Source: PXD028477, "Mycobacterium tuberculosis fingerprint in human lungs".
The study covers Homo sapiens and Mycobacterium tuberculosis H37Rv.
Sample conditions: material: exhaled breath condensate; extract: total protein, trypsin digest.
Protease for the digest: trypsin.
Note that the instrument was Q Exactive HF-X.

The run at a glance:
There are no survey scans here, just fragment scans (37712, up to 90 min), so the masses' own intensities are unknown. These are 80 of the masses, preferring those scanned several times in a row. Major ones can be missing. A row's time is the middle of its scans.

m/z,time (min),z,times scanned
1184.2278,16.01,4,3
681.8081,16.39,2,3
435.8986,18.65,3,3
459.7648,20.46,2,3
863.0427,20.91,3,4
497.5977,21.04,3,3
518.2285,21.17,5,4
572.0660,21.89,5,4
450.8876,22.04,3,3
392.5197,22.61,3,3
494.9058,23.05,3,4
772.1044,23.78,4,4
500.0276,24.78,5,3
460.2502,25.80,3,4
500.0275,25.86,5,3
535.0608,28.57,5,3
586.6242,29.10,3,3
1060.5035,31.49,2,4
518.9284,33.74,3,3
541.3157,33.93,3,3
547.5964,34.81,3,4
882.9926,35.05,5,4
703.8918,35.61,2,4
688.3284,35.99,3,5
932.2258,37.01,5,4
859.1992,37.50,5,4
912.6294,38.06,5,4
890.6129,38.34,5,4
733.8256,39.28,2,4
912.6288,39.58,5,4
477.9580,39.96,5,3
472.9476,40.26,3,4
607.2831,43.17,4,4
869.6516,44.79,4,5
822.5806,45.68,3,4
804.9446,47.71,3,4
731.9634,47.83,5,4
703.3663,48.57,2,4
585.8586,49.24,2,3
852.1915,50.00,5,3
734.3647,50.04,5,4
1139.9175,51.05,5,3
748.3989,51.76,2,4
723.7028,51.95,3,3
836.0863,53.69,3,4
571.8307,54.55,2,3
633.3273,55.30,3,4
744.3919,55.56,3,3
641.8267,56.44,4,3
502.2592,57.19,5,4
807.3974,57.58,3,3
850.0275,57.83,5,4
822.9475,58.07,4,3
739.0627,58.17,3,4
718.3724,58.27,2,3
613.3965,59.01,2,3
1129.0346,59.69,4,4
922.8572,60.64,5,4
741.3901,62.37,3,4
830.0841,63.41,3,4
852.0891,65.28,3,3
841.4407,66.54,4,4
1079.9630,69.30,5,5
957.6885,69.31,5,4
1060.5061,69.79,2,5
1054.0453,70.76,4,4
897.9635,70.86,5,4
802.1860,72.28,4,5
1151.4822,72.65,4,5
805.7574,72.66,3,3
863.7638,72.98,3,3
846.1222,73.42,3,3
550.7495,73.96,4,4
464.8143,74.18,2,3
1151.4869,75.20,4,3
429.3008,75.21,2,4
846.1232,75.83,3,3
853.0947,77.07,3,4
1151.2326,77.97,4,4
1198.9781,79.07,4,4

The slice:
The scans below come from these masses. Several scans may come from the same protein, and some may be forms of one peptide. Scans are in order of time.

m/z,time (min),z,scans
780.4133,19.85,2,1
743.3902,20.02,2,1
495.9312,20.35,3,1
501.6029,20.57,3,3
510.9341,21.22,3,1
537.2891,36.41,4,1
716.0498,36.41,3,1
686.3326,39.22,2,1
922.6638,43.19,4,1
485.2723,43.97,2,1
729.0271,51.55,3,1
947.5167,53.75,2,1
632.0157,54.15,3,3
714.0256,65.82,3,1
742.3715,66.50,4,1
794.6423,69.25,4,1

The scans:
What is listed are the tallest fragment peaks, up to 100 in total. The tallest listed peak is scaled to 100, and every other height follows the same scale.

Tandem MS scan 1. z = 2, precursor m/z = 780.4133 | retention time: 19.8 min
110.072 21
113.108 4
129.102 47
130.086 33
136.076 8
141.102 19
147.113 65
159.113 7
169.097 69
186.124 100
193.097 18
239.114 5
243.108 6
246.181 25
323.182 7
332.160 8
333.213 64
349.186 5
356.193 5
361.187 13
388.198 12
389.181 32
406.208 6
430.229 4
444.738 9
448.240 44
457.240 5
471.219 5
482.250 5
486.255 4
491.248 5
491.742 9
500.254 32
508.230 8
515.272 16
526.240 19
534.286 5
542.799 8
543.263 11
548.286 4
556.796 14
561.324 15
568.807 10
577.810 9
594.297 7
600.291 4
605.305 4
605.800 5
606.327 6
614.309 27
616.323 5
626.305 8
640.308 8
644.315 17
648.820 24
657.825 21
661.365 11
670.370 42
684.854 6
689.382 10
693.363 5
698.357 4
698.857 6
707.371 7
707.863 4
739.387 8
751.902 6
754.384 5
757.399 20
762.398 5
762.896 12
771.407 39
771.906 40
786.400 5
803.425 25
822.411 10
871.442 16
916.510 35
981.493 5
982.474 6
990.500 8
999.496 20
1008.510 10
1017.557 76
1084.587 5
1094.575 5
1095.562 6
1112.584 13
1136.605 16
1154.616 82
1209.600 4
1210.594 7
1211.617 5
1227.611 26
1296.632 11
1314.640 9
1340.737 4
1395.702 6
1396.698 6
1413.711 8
Peaks accounted for:
147.113	y1
246.181	y2
333.213	y3
448.240	y4
561.324	y5
689.382	y6
803.425	y7
916.510	y8
1017.557	y9
1154.616	y10
577.810	y10^2+
670.370	y11^2+
751.902	y12^2+
406.208	b3
543.263	b4
644.315	b5
757.399	b6
871.442	b7
999.496	b8
500.254	b8^2+
1112.584	b9
556.796	b9^2+
1227.611	b10
614.309	b10^2+
1314.640	b11
657.825	b11^2+
1413.711	b12
129.102	y1-18
130.086	y1-17
430.229	y4-18
786.400	y7-17
1136.605	y10-18
568.807	y10-18^2+
661.365	y11-18^2+
388.198	b3-18
389.181	b3-17
526.240	b4-17
626.305	b5-18
739.387	b6-18
981.493	b8-18
982.474	b8-17
491.248	b8-18^2+
491.742	b8-17^2+
1094.575	b9-18
1095.562	b9-17
548.286	b9-17^2+
1209.600	b10-18
1210.594	b10-17
605.305	b10-18^2+
605.800	b10-17^2+
1296.632	b11-18
648.820	b11-18^2+
1395.702	b12-18
698.357	b12-18^2+
193.097	a2
515.272	a4
616.323	a5
1084.587	a9
771.407	precursor-18^2+
771.906	precursor-17^2+
239.114	int. HT
243.108	int. NQ
323.182	int. K[Carbamidomethyl]H
349.186	int. YK[Carbamidomethyl]
356.193	int. LNQ
457.240	int. TLNQ
471.219	int. NQID
110.072	immonium H
136.076	immonium Y
698.857	b12-18^2+ isotope
1396.698	b12-18 isotope
Candidate: GYK[Carbamidomethyl]HTLNQIDSVK (confidence 75%)

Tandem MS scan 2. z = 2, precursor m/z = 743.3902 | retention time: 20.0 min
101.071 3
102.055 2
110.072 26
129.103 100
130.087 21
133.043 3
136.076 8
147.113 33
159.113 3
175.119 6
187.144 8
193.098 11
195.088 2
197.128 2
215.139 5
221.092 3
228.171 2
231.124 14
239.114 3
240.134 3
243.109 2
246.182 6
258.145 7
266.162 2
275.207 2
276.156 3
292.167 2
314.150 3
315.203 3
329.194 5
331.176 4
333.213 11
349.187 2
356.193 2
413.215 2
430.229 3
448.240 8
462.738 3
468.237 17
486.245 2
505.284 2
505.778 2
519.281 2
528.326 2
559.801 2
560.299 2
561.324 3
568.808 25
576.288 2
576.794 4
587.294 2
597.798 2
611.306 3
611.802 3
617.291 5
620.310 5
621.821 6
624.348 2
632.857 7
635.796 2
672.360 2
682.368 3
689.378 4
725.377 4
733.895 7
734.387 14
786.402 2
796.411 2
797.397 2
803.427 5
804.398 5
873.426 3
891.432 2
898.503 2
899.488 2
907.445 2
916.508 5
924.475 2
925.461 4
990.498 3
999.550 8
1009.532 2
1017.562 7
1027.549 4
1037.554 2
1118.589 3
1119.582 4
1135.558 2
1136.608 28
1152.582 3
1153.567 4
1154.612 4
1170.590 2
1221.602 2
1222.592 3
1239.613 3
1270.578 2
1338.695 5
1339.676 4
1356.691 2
Peaks accounted for:
147.113	y1
246.182	y2
333.213	y3
448.240	y4
561.324	y5
689.378	y6
786.402	y7
899.488	y8
221.092	b2
349.187	b3
486.245	b4
587.294	b5
797.397	b7
925.461	b8
1153.567	b10
1339.676	b12
129.103	y1-18
130.087	y1-17
228.171	y2-18
315.203	y3-18
430.229	y4-18
672.360	y6-17
1119.582	y10-18
560.299	y10-18^2+
624.348	y11-18^2+
331.176	b3-18
468.237	b4-18
682.368	b6-18
907.445	b8-18
1135.558	b10-18
1222.592	b11-18
611.802	b11-18^2+
193.098	a2
734.387	precursor-18^2+
101.071	immonium Q
110.072	immonium H
136.076	immonium Y
Candidate: GYKHTLN[Ammonia-loss]QIDSVK (confidence 45%); else GYKHTLNQ[Ammonia-loss]IDSVK (confidence 15%)
Too few site-determining ions to place the modification firmly.

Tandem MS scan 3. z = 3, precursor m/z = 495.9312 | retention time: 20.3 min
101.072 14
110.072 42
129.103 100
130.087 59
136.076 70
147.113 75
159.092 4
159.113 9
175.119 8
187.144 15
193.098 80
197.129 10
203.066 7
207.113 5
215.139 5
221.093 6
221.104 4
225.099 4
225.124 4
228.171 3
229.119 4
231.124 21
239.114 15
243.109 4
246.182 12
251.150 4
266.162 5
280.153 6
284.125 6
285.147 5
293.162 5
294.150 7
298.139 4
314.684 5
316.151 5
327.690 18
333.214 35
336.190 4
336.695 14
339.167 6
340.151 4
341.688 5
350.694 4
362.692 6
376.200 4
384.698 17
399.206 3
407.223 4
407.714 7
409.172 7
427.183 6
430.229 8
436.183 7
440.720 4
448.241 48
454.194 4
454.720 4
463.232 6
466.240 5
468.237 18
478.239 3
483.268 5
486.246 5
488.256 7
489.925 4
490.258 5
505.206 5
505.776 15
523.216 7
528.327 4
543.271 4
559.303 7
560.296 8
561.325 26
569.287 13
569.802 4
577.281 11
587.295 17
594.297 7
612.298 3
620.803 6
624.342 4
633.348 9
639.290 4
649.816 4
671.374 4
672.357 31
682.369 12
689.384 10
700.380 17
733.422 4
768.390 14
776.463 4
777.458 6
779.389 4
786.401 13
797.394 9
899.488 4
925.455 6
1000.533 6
Peaks accounted for:
147.113	y1
246.182	y2
333.214	y3
448.241	y4
561.325	y5
689.384	y6
786.401	y7
899.488	y8
1000.533	y9
633.348	y11^2+
221.093	b2
486.246	b4
587.295	b5
294.150	b5^2+
700.380	b6
350.694	b6^2+
797.394	b7
399.206	b7^2+
925.455	b8
463.232	b8^2+
577.281	b10^2+
620.803	b11^2+
129.103	y1-18
130.087	y1-17
228.171	y2-18
430.229	y4-18
671.374	y6-18
672.357	y6-17
336.190	y6-18^2+
768.390	y7-18
384.698	y7-18^2+
560.296	y10-18^2+
624.342	y11-18^2+
468.237	b4-18
569.287	b5-18
285.147	b5-18^2+
682.369	b6-18
341.688	b6-18^2+
779.389	b7-18
454.720	b8-17^2+
193.098	a2
559.303	a5
489.925	precursor-18^3+
490.258	precursor-17^3+
187.144	int. TL-28
197.129	int. TL-18
203.066	int. DS
215.139	int. TL
221.104	int. HT-18
229.119	int. ID
239.114	int. HT
266.162	int. KH
298.139	int. IDS-18
316.151	int. IDS
339.167	int. LN[Ammonia-loss]Q
454.194	int. N[Ammonia-loss]QID
101.072	immonium Q
110.072	immonium H
136.076	immonium Y
Candidate: GYKHTLN[Ammonia-loss]QIDSVK (confidence 75%)

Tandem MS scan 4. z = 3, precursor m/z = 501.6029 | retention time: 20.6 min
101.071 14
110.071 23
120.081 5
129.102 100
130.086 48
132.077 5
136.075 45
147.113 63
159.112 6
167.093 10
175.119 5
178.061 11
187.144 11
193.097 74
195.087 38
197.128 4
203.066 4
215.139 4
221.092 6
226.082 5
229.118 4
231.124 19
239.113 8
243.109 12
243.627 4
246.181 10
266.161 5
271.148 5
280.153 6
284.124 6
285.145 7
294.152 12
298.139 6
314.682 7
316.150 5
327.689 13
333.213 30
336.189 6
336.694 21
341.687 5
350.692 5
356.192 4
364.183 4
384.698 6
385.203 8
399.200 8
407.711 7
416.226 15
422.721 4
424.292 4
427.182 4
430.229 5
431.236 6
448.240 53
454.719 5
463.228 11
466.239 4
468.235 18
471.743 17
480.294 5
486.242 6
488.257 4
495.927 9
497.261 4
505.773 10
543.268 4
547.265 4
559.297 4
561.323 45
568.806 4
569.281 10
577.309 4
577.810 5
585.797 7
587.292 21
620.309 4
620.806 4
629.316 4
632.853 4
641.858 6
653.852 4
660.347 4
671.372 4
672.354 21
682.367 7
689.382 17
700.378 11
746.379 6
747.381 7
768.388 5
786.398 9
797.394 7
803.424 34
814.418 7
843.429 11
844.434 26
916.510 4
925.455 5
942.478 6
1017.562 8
Peaks accounted for:
147.113	y1
246.181	y2
333.213	y3
448.240	y4
561.323	y5
689.382	y6
803.424	y7
916.510	y8
1017.562	y9
577.810	y10^2+
641.858	y11^2+
221.092	b2
486.242	b4
243.627	b4^2+
587.292	b5
294.152	b5^2+
700.378	b6
350.692	b6^2+
814.418	b7
407.711	b7^2+
942.478	b8
471.743	b8^2+
585.797	b10^2+
629.316	b11^2+
129.102	y1-18
130.086	y1-17
430.229	y4-18
671.372	y6-18
672.354	y6-17
336.189	y6-18^2+
786.398	y7-17
568.806	y10-18^2+
632.853	y11-18^2+
468.235	b4-18
569.281	b5-18
285.145	b5-18^2+
682.367	b6-18
341.687	b6-18^2+
797.394	b7-17
399.200	b7-17^2+
925.455	b8-17
463.228	b8-17^2+
620.309	b11-18^2+
620.806	b11-17^2+
193.097	a2
559.297	a5
495.927	precursor-17^3+
187.144	int. TL-28
197.128	int. TL-18
203.066	int. DS
215.139	int. TL
229.118	int. ID
239.113	int. HT
243.109	int. NQ
266.161	int. KH
298.139	int. IDS-18
316.150	int. IDS
356.192	int. LNQ
466.239	int. HTLN
480.294	int. KHTL
101.071	immonium Q
110.071	immonium H
136.075	immonium Y
Candidate: GYKHTLNQIDSVK (confidence 99%)

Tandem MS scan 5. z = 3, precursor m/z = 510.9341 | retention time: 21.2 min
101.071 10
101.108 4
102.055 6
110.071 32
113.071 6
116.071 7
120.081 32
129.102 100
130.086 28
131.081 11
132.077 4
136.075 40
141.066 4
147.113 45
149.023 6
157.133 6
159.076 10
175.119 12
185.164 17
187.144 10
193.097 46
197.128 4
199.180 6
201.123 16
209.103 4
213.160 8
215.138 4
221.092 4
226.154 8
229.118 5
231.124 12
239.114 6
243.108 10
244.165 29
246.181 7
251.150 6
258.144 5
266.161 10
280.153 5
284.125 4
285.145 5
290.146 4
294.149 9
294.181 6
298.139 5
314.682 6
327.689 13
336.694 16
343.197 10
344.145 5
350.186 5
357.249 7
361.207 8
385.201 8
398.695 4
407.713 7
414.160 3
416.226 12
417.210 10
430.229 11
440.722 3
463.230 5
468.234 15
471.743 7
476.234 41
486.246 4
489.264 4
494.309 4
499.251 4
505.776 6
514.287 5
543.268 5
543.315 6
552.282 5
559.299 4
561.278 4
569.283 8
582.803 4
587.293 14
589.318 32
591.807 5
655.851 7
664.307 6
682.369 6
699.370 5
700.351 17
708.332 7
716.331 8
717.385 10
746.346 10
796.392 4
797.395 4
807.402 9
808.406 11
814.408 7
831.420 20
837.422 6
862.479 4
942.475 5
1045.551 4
Relative to scan 4, this peptide measures about 27.99 Da heavier. Recurring here: scan 4's b4, b5, b5^2+, b7^2+, b8, b8^2+, y1 and y2. Moved by the same mass: that scan's y3 to 361.207, y4 to 476.234, y5 to 589.318, y7 to 831.420, y9 to 1045.551.
Peaks accounted for:
147.113	y1
246.181	y2
361.207	y3
476.234	y4
589.318	y5
831.420	y7
1045.551	y9
591.807	y10^2+
655.851	y11^2+
221.092	b2
486.246	b4
587.293	b5
294.149	b5^2+
407.713	b7^2+
942.475	b8
471.743	b8^2+
129.102	y1-18
130.086	y1-17
343.197	y3-18
699.370	y6-18
700.351	y6-17
350.186	y6-18^2+
582.803	y10-18^2+
468.234	b4-18
569.283	b5-18
285.145	b5-18^2+
682.369	b6-18
797.395	b7-17
463.230	b8-17^2+
193.097	a2
559.299	a5
187.144	int. TL-28
197.128	int. TL-18
201.123	int. ID-28
215.138	int. TL
229.118	int. ID
239.114	int. HT
243.108	int. NQ
266.161	int. KH
344.145	int. IDS[Formyl]
101.071	immonium Q
101.108	immonium K
110.071	immonium H
136.075	immonium Y
Candidate: GYKHTLNQIDS[Formyl]VK (confidence 90%)

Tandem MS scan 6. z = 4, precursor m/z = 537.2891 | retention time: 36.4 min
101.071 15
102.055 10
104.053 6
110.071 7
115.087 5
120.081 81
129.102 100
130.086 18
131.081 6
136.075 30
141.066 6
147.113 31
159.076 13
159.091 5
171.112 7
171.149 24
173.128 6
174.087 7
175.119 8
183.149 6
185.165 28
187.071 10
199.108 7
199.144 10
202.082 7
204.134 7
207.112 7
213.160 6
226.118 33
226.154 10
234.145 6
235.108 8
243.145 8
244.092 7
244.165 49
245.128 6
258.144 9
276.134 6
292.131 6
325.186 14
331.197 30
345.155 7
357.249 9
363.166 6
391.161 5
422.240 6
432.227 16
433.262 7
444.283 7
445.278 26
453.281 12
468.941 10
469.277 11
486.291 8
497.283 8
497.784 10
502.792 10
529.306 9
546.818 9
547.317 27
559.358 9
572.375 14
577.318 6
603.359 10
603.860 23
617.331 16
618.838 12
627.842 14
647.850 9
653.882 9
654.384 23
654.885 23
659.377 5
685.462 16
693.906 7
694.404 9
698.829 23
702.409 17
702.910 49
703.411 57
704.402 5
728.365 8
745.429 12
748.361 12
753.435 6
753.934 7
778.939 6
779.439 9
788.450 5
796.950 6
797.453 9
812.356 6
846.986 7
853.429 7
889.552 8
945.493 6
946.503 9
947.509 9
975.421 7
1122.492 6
Peaks accounted for:
147.113	y1
244.165	y2
357.249	y3
486.291	y4
617.331	y5
853.429	y15^2+
199.144	b2
797.453	b8
577.318	b11^2+
627.842	b12^2+
129.102	y1-18
130.086	y1-17
226.154	y2-18
728.365	y6-17
779.439	b8-18
618.838	b12-18^2+
171.149	a2
101.071	immonium Q
102.055	immonium E
104.053	immonium M
120.081	immonium F
Candidate: VVNKADAVREATFQMELPK (confidence 99%)

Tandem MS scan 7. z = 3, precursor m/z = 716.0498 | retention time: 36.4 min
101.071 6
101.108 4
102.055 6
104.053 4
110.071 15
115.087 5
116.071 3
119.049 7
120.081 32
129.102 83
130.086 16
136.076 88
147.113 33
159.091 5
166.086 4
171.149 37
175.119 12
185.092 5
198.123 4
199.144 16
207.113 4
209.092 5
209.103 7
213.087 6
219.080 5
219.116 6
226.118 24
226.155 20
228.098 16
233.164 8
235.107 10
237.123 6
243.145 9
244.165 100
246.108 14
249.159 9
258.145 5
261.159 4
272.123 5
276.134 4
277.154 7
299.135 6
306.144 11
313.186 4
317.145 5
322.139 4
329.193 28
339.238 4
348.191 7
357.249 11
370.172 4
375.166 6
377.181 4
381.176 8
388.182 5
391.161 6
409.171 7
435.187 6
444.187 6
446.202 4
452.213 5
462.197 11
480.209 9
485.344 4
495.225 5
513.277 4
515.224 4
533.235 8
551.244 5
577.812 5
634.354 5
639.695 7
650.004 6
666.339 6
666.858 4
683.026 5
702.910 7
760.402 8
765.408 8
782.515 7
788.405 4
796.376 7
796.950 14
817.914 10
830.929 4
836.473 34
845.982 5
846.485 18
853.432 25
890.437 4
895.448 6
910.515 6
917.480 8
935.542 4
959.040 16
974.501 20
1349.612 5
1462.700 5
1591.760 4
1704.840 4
The same neutral mass as scan 6, at another charge and at about the same time. The peaks in common include that scan's b2, y1, y2, y3 and y15^2+.
Peaks accounted for:
147.113	y1
244.165	y2
357.249	y3
760.402	y13^2+
817.914	y14^2+
853.432	y15^2+
917.480	y16^2+
974.501	y17^2+
650.004	y17^3+
683.026	y18^3+
199.144	b2
313.186	b3
765.408	b14^2+
830.929	b15^2+
895.448	b16^2+
129.102	y1-18
130.086	y1-17
226.155	y2-18
339.238	y3-18
666.339	y11-18^2+
935.542	b9-18
171.149	a2
377.181	int. TFQ
101.071	immonium Q
101.108	immonium K
102.055	immonium E
104.053	immonium M
120.081	immonium F
Candidate: VVNKADAVREATFQMELPK (confidence 99%)

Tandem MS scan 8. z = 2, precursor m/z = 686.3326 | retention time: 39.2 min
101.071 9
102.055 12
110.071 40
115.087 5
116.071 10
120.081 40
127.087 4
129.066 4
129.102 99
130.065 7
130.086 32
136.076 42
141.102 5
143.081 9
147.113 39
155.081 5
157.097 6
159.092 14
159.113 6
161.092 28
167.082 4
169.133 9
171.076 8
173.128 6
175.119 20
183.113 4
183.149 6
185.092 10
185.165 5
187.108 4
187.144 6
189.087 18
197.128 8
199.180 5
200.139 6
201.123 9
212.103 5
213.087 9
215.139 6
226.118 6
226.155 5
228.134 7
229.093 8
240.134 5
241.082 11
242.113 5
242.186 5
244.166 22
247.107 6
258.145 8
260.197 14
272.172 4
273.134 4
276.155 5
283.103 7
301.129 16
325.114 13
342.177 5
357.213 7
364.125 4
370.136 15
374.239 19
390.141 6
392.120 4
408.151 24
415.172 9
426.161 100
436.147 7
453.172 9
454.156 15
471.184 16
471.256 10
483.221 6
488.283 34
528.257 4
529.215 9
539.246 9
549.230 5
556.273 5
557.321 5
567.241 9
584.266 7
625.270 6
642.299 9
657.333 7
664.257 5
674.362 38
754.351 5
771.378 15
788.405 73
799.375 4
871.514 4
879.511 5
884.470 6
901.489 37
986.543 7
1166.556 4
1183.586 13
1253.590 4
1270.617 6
Peaks accounted for:
147.113	y1
260.197	y2
374.239	y3
488.283	y4
674.362	y5
788.405	y6
901.489	y7
1183.586	y10
1270.617	y11
189.087	b2
471.184	b5
584.266	b6
129.102	y1-18
130.086	y1-17
242.186	y2-18
357.213	y3-17
471.256	y4-17
657.333	y5-17
771.378	y6-17
884.470	y7-17
1166.556	y10-17
1253.590	y11-17
171.076	b2-18
453.172	b5-18
454.156	b5-17
567.241	b6-17
161.092	a2
556.273	a6
283.103	int. D[Dehydrated]AN
342.177	int. NIN
370.136	int. SD[Dehydrated]AN
415.172	int. NWN
528.257	int. NINW
529.215	int. NWNN
159.092	immonium W
Candidate: TSD[Dehydrated]ANINWNNLK (confidence 85%)

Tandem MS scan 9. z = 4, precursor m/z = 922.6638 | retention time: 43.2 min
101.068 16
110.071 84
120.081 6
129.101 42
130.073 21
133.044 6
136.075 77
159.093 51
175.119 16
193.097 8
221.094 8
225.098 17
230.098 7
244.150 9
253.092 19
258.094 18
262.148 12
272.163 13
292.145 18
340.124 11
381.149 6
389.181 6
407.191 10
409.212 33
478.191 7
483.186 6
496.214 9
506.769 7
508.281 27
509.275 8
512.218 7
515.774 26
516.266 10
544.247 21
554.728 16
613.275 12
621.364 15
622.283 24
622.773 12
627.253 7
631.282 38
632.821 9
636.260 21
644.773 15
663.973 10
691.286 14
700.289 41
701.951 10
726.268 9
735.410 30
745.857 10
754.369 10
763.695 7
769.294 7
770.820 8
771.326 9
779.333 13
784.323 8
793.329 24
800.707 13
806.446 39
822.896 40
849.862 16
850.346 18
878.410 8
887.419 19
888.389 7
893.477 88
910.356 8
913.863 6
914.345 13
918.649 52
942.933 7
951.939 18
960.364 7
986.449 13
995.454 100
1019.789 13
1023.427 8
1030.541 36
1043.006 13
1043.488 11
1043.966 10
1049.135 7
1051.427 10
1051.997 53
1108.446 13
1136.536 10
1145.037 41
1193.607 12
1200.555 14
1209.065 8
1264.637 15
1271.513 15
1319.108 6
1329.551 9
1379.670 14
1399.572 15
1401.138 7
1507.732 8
Peaks accounted for:
175.119	y1
262.148	y2
508.281	y4
621.364	y5
735.410	y6
806.446	y7
893.477	y8
1030.541	y9
515.774	y9^2+
1193.607	y10
1264.637	y11
632.821	y11^2+
1379.670	y12
1507.732	y13
754.369	y13^2+
822.896	y14^2+
887.419	y15^2+
951.939	y16^2+
995.454	y17^2+
663.973	y17^3+
1051.997	y18^2+
1145.037	y19^2+
763.695	y19^3+
1209.065	y20^2+
1319.108	y22^2+
1019.789	y25^3+
407.191	b3
544.247	b4
631.282	b5
1051.427	b8
1108.446	b9
554.728	b9^2+
1271.513	b10
636.260	b10^2+
1399.572	b11
700.289	b11^2+
793.329	b12^2+
849.862	b13^2+
1329.551	b21^2+
506.769	y9-18^2+
745.857	y13-17^2+
878.410	y15-18^2+
942.933	y16-18^2+
986.449	y17-18^2+
1043.488	y18-17^2+
1200.555	y20-17^2+
389.181	b3-18
613.275	b5-18
627.253	b10-18^2+
691.286	b11-18^2+
784.323	b12-18^2+
1023.427	a8
193.097	int. YG-28
221.094	int. YG
225.098	int. HS
253.092	int. DH
340.124	int. DHS
381.149	int. HQD
478.191	int. QDAY
483.186	int. SEEH
769.294	int. PC[Carbamidomethyl]YGYQ
110.071	immonium H
120.081	immonium F
133.044	immonium C(cam)
136.075	immonium Y
159.093	immonium W
Candidate: YKDHSPC[Carbamidomethyl]YGYQWLSEEHQDAYHSANLVFSR (confidence 99%)

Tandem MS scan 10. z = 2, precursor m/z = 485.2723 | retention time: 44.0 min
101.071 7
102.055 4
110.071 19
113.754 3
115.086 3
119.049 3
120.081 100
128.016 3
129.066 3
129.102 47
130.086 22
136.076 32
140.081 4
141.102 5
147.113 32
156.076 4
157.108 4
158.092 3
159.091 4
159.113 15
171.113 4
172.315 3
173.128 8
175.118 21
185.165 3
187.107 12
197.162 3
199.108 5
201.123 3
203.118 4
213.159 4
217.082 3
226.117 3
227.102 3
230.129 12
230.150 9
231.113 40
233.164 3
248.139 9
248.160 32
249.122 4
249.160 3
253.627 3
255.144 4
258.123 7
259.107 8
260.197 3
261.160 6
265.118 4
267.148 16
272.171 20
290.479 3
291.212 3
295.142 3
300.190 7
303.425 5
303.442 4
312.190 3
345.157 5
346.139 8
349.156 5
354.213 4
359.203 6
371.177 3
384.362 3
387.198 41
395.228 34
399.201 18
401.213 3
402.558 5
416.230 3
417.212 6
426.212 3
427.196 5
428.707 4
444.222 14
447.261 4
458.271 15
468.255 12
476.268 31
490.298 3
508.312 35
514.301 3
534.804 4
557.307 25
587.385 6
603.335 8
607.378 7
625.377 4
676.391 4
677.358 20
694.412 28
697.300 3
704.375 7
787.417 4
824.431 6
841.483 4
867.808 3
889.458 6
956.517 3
Peaks accounted for:
147.113	y1
248.160	y2
395.228	y3
508.312	y4
607.378	y5
694.412	y6
841.483	y7
129.102	y1-18
130.086	y1-17
230.150	y2-18
490.298	y4-18
258.123	b2-18
259.107	b2-17
345.157	b3-18
346.139	b3-17
444.222	b4-18
557.307	b5-18
704.375	b6-18
101.071	a1
248.139	a2
476.268	precursor-18^2+
159.113	int. SV-28
185.165	int. VL-28
187.107	int. SV
213.159	int. VL
231.113	int. FT-18
233.164	int. LF-28
249.122	int. FT
261.160	int. LF
300.190	int. SVL
447.261	int. FSVL
120.081	immonium F
Candidate: QFSVLFTK (confidence 99%)

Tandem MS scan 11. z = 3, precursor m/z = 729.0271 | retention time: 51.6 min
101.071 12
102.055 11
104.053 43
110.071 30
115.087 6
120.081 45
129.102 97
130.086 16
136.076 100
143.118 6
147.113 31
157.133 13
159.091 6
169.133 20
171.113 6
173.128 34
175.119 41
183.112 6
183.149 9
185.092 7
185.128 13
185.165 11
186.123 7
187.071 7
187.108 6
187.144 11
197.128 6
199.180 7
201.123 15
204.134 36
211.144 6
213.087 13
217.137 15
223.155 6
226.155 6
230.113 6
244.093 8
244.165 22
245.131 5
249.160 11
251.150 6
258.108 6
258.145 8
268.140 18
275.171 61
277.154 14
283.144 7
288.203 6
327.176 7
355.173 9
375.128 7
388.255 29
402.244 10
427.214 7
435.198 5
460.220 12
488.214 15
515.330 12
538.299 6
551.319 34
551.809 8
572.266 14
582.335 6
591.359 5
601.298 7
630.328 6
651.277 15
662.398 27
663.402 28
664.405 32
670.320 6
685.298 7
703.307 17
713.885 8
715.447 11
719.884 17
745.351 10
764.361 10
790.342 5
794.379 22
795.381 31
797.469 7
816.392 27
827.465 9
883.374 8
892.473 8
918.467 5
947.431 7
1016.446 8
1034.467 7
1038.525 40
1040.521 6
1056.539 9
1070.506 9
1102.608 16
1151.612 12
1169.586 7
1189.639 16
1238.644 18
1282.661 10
Peaks accounted for:
147.113	y1
204.134	y2
275.171	y3
388.255	y4
551.319	y5
664.405	y6
827.465	y7
1038.525	y10
1151.612	y11
1238.644	y12
245.131	b2
630.328	b6
745.351	b7
816.392	b8
947.431	b9
1034.467	b10
129.102	y1-18
130.086	y1-17
186.123	y2-18
187.108	y2-17
258.145	y3-17
1016.446	b10-18
217.137	a2
258.108	int. GEA
375.128	int. D[Dehydrated]GGY
102.055	immonium E
104.053	immonium M
136.076	immonium Y
Candidate: IMKGEADAMSLD[Dehydrated]GGYLYIAGK (confidence 85%)

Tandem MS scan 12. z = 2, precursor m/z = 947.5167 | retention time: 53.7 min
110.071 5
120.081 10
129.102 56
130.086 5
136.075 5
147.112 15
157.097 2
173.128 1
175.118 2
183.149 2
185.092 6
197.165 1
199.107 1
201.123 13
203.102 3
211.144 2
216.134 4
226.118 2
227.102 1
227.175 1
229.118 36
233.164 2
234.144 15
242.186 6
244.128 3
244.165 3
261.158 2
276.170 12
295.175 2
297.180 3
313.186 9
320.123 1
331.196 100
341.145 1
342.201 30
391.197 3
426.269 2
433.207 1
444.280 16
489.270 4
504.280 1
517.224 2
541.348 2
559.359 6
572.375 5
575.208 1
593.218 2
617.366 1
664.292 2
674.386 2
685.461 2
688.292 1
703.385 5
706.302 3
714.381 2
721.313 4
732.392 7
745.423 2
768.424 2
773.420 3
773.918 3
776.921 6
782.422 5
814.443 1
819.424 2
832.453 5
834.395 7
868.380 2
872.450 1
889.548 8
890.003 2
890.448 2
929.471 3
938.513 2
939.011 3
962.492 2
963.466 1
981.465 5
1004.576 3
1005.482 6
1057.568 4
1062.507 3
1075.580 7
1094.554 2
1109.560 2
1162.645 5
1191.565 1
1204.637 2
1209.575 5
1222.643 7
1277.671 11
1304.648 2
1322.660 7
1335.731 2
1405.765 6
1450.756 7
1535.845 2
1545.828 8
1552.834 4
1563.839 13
Peaks accounted for:
147.112	y1
234.144	y2
331.196	y3
444.280	y4
572.375	y5
685.461	y6
889.548	y8
1004.576	y9
1162.645	y11
1277.671	y12
1405.765	y13
703.385	y13^2+
1552.834	y14
776.921	y14^2+
890.003	y16^2+
229.118	b2
342.201	b3
489.270	b4
617.366	b5
732.392	b6
819.424	b7
1005.482	b9
1062.507	b10
1209.575	b11
1322.660	b12
1450.756	b13
1563.839	b14
782.422	b14^2+
129.102	y1-18
130.086	y1-17
216.134	y2-18
313.186	y3-18
426.269	y4-18
714.381	b6-18
872.450	b8-18
1191.565	b11-18
1304.648	b12-18
1545.828	b14-18
773.420	b14-18^2+
201.123	a2
1535.845	a14
938.513	precursor-18^2+
939.011	precursor-17^2+
157.097	int. PS-28
183.149	int. IP-28
185.092	int. PS
211.144	int. IP
227.175	int. LL
233.164	int. LF-28
242.186	int. LK
244.128	int. KD
261.158	int. LF
276.170	int. FK
320.123	int. DGF
391.197	int. FKD
433.207	int. DGFL
504.280	int. LFKD
120.081	immonium F
773.918	b14-18^2+ isotope
Candidate: DLLFKDSADGFLKIPSK (confidence 99%)

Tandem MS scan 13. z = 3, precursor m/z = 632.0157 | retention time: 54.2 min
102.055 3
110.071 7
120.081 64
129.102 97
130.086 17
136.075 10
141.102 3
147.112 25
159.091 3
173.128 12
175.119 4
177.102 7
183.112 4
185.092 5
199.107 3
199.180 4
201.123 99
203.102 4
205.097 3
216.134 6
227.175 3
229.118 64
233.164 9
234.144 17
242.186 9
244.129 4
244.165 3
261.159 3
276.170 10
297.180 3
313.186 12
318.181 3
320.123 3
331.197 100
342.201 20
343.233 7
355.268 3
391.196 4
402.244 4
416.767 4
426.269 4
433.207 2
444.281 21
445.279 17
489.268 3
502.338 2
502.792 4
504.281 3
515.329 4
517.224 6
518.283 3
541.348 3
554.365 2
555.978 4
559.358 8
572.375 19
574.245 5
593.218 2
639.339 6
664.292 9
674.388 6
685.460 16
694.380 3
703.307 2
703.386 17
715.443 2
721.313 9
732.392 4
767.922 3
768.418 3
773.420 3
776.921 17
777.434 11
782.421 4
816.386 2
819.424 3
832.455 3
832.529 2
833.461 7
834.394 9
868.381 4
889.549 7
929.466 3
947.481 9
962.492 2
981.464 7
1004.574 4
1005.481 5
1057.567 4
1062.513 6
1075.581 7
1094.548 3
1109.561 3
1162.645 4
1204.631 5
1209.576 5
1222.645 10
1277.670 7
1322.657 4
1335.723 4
The same neutral mass as scan 12, at another charge and at about the same time. Shared peaks include that scan's y5, y6, y8, y9, y11, y12, y13^2+ and y14^2+.
Peaks accounted for:
147.112	y1
234.144	y2
331.197	y3
444.281	y4
572.375	y5
685.460	y6
343.233	y6^2+
832.529	y7
416.767	y7^2+
889.549	y8
445.279	y8^2+
1004.574	y9
502.792	y9^2+
1162.645	y11
1277.670	y12
639.339	y12^2+
703.386	y13^2+
776.921	y14^2+
518.283	y14^3+
833.461	y15^2+
555.978	y15^3+
229.118	b2
342.201	b3
489.268	b4
732.392	b6
819.424	b7
1005.481	b9
1062.513	b10
1209.576	b11
1322.657	b12
782.421	b14^2+
129.102	y1-18
130.086	y1-17
216.134	y2-18
313.186	y3-18
426.269	y4-18
554.365	y5-18
694.380	y13-18^2+
767.922	y14-18^2+
773.420	b14-18^2+
201.123	a2
177.102	int. GF-28
185.092	int. PS
199.180	int. LL-28
205.097	int. GF
227.175	int. LL
233.164	int. LF-28
242.186	int. LK
244.129	int. KD
261.159	int. LF
276.170	int. FK
318.181	int. GFL
320.123	int. DGF
355.268	int. LKI
391.196	int. FKD
433.207	int. DGFL
502.338	int. LLFK
504.281	int. LFKD
120.081	immonium F
768.418	y14-18^2+ isotope
Candidate: DLLFKDSADGFLKIPSK (confidence 99%)

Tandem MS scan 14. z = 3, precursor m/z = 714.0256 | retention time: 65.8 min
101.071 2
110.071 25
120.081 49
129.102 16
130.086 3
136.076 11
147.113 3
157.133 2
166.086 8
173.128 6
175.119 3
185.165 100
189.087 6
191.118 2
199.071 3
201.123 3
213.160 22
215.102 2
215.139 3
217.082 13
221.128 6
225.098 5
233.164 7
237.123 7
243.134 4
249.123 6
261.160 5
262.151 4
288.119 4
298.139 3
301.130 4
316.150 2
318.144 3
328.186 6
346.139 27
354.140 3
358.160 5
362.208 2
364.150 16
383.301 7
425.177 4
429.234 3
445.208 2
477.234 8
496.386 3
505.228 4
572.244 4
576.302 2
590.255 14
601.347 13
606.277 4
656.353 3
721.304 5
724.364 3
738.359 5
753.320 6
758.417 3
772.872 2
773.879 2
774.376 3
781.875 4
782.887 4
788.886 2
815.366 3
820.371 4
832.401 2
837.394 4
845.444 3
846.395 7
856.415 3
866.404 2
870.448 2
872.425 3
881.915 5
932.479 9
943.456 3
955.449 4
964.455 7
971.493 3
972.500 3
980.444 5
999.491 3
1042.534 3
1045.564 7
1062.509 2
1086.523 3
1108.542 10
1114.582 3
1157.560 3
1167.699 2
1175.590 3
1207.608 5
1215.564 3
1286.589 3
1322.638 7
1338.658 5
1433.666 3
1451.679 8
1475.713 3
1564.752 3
Peaks accounted for:
166.086	y1
237.123	y2
590.255	y5
753.320	y6
866.404	y7
980.444	y8
1108.542	y9
1207.608	y10
1322.638	y11
1451.679	y12
1564.752	y13
782.887	y13^2+
856.415	y14^2+
964.455	y16^2+
213.160	b2
328.186	b3
429.234	b4
576.302	b5
572.244	y5-18
1433.666	y12-18
773.879	y13-18^2+
774.376	y13-17^2+
955.449	y16-18^2+
185.165	a2
189.087	int. DT-28
199.071	int. DT-18
215.102	int. VD
215.139	int. LE-28
217.082	int. DT
221.128	int. TF-28
225.098	int. HS
233.164	int. FL-28
243.134	int. LE
249.123	int. TF
261.160	int. FL
288.119	int. SEA
298.139	int. VDT-18
301.130	int. YH
316.150	int. VDT
346.139	int. DTF-18
354.140	int. HSE
358.160	int. LED
362.208	int. TFL
364.150	int. DTF
425.177	int. HSEA
477.234	int. DTFL
505.228	int. FLED
110.071	immonium H
120.081	immonium F
136.076	immonium Y
Candidate: LVDTFLEDVKNLYHSEAF (confidence 99%)

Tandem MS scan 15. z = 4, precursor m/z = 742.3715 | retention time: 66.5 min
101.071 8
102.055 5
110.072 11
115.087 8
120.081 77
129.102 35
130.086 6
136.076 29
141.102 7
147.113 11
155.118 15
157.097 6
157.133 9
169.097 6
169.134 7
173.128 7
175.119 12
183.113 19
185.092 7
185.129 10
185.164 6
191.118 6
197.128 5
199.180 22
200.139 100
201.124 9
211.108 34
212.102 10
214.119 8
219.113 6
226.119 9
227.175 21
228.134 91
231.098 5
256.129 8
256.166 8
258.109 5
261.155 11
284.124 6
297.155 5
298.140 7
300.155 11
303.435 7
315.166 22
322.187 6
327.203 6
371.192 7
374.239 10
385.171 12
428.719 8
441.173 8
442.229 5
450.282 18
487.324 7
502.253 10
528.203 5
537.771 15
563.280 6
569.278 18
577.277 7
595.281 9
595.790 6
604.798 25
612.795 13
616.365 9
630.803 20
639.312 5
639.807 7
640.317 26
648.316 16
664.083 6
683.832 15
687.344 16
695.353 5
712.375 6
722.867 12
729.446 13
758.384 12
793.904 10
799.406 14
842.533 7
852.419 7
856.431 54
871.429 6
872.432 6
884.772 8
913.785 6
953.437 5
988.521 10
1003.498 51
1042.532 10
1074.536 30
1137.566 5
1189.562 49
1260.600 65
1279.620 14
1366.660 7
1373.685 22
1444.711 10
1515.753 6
Peaks accounted for:
175.119	y1
322.187	y2
450.282	y3
712.375	y5
799.406	y6
856.431	y7
428.719	y7^2+
1003.498	y8
502.253	y8^2+
1074.536	y9
537.771	y9^2+
1189.562	y10
595.281	y10^2+
1260.600	y11
630.803	y11^2+
1373.685	y12
687.344	y12^2+
1444.711	y13
722.867	y13^2+
1515.753	y14
758.384	y14^2+
793.904	y15^2+
1042.532	y20^2+
695.353	y20^3+
852.419	y25^3+
884.772	y26^3+
913.785	y27^3+
228.134	b2
315.166	b3
211.108	b2-17
297.155	b3-18
298.140	b3-17
200.139	a2
157.097	int. SP-28
157.133	int. LA-28
173.128	int. LS-28
183.113	int. LS-18
185.092	int. SP
185.129	int. LA
191.118	int. AF-28
201.124	int. LS
212.102	int. PN
214.119	int. AAA
219.113	int. AF
256.129	int. PTG
256.166	int. LAA
258.109	int. ADA
300.155	int. GEL
327.203	int. KPT
371.192	int. GELA
385.171	int. PTGE
441.173	int. PNGGD
442.229	int. DKPT
102.055	immonium E
120.081	immonium F
Candidate: NLSPNGGDKPTGELAAAIADAFGSFDKFR (confidence 99%)
From: Superoxide dismutase [Fe] (sodB, P9WGE7, Mycobacterium tuberculosis)
Apparently also in the isolation window: LLYPADTPVGNDQLLEILNK [z=3] - y1 147.113, b2 227.175, y2 261.155, y3 374.239, y4 487.324, y5 616.365, y6 729.446, y7 842.533

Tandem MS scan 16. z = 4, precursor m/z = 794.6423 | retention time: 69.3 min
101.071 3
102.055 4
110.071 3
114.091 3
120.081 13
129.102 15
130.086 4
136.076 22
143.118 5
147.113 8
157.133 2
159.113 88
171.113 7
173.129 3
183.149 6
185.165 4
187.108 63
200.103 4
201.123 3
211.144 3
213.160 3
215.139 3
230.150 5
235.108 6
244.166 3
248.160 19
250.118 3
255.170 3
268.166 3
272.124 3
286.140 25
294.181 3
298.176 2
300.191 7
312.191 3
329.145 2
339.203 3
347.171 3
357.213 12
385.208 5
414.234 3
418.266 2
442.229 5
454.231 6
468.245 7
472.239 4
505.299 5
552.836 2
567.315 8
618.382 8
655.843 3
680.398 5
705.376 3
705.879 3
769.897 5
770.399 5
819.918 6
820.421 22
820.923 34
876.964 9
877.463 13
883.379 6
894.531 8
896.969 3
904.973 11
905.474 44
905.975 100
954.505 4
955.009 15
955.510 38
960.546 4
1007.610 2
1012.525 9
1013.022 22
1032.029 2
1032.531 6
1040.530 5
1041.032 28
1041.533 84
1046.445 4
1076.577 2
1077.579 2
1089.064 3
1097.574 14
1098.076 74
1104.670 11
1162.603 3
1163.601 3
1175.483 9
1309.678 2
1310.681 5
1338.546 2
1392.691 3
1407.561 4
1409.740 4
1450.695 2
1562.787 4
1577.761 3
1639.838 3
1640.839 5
Peaks accounted for:
147.113	y1
248.160	y2
468.245	y4
567.315	y5
680.398	y6
894.531	y8
1007.610	y9
1104.670	y10
552.836	y10^2+
883.379	b7
1046.445	b8
1175.483	b9
1338.546	b10
129.102	y1-18
130.086	y1-17
230.150	y2-18
1407.561	b11-18
235.108	a2
101.071	immonium Q
102.055	immonium E
120.081	immonium F
136.076	immonium Y
Candidate: DFADRFMYEYSINYGQAPLTLLVGYTK (confidence 90%)
Apparently also in the isolation window: SVLGDVGITEVFSDRADLSGITK [z=3] - b2 187.108, b3 300.191, b4 357.213, y4 418.266, b5 472.239, y5 505.299, y6 618.382, y9 960.546, y11 1162.603, y12 1309.678

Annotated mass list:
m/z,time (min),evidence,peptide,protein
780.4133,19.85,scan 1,GYK[Carbamidomethyl]HTLNQIDSVK (uncertain),-
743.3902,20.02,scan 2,GYKHTLN[Ammonia-loss]QIDSVK (only a guess),-
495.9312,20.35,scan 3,GYKHTLN[Ammonia-loss]QIDSVK (uncertain),-
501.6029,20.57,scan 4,GYKHTLNQIDSVK,-
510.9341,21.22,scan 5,GYKHTLNQIDS[Formyl]VK,-
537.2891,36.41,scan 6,VVNKADAVREATFQMELPK,-
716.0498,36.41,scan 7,VVNKADAVREATFQMELPK,-
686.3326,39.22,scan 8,TSD[Dehydrated]ANINWNNLK,-
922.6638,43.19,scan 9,YKDHSPC[Carbamidomethyl]YGYQWLSEEHQDAYHSANLVFSR,-
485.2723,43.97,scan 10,QFSVLFTK,-
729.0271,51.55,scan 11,IMKGEADAMSLD[Dehydrated]GGYLYIAGK,-
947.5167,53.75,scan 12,DLLFKDSADGFLKIPSK,-
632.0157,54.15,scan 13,DLLFKDSADGFLKIPSK,-
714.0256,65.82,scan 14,LVDTFLEDVKNLYHSEAF,-
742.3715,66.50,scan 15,NLSPNGGDKPTGELAAAIADAFGSFDKFR,sodB
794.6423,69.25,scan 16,DFADRFMYEYSINYGQAPLTLLVGYTK,-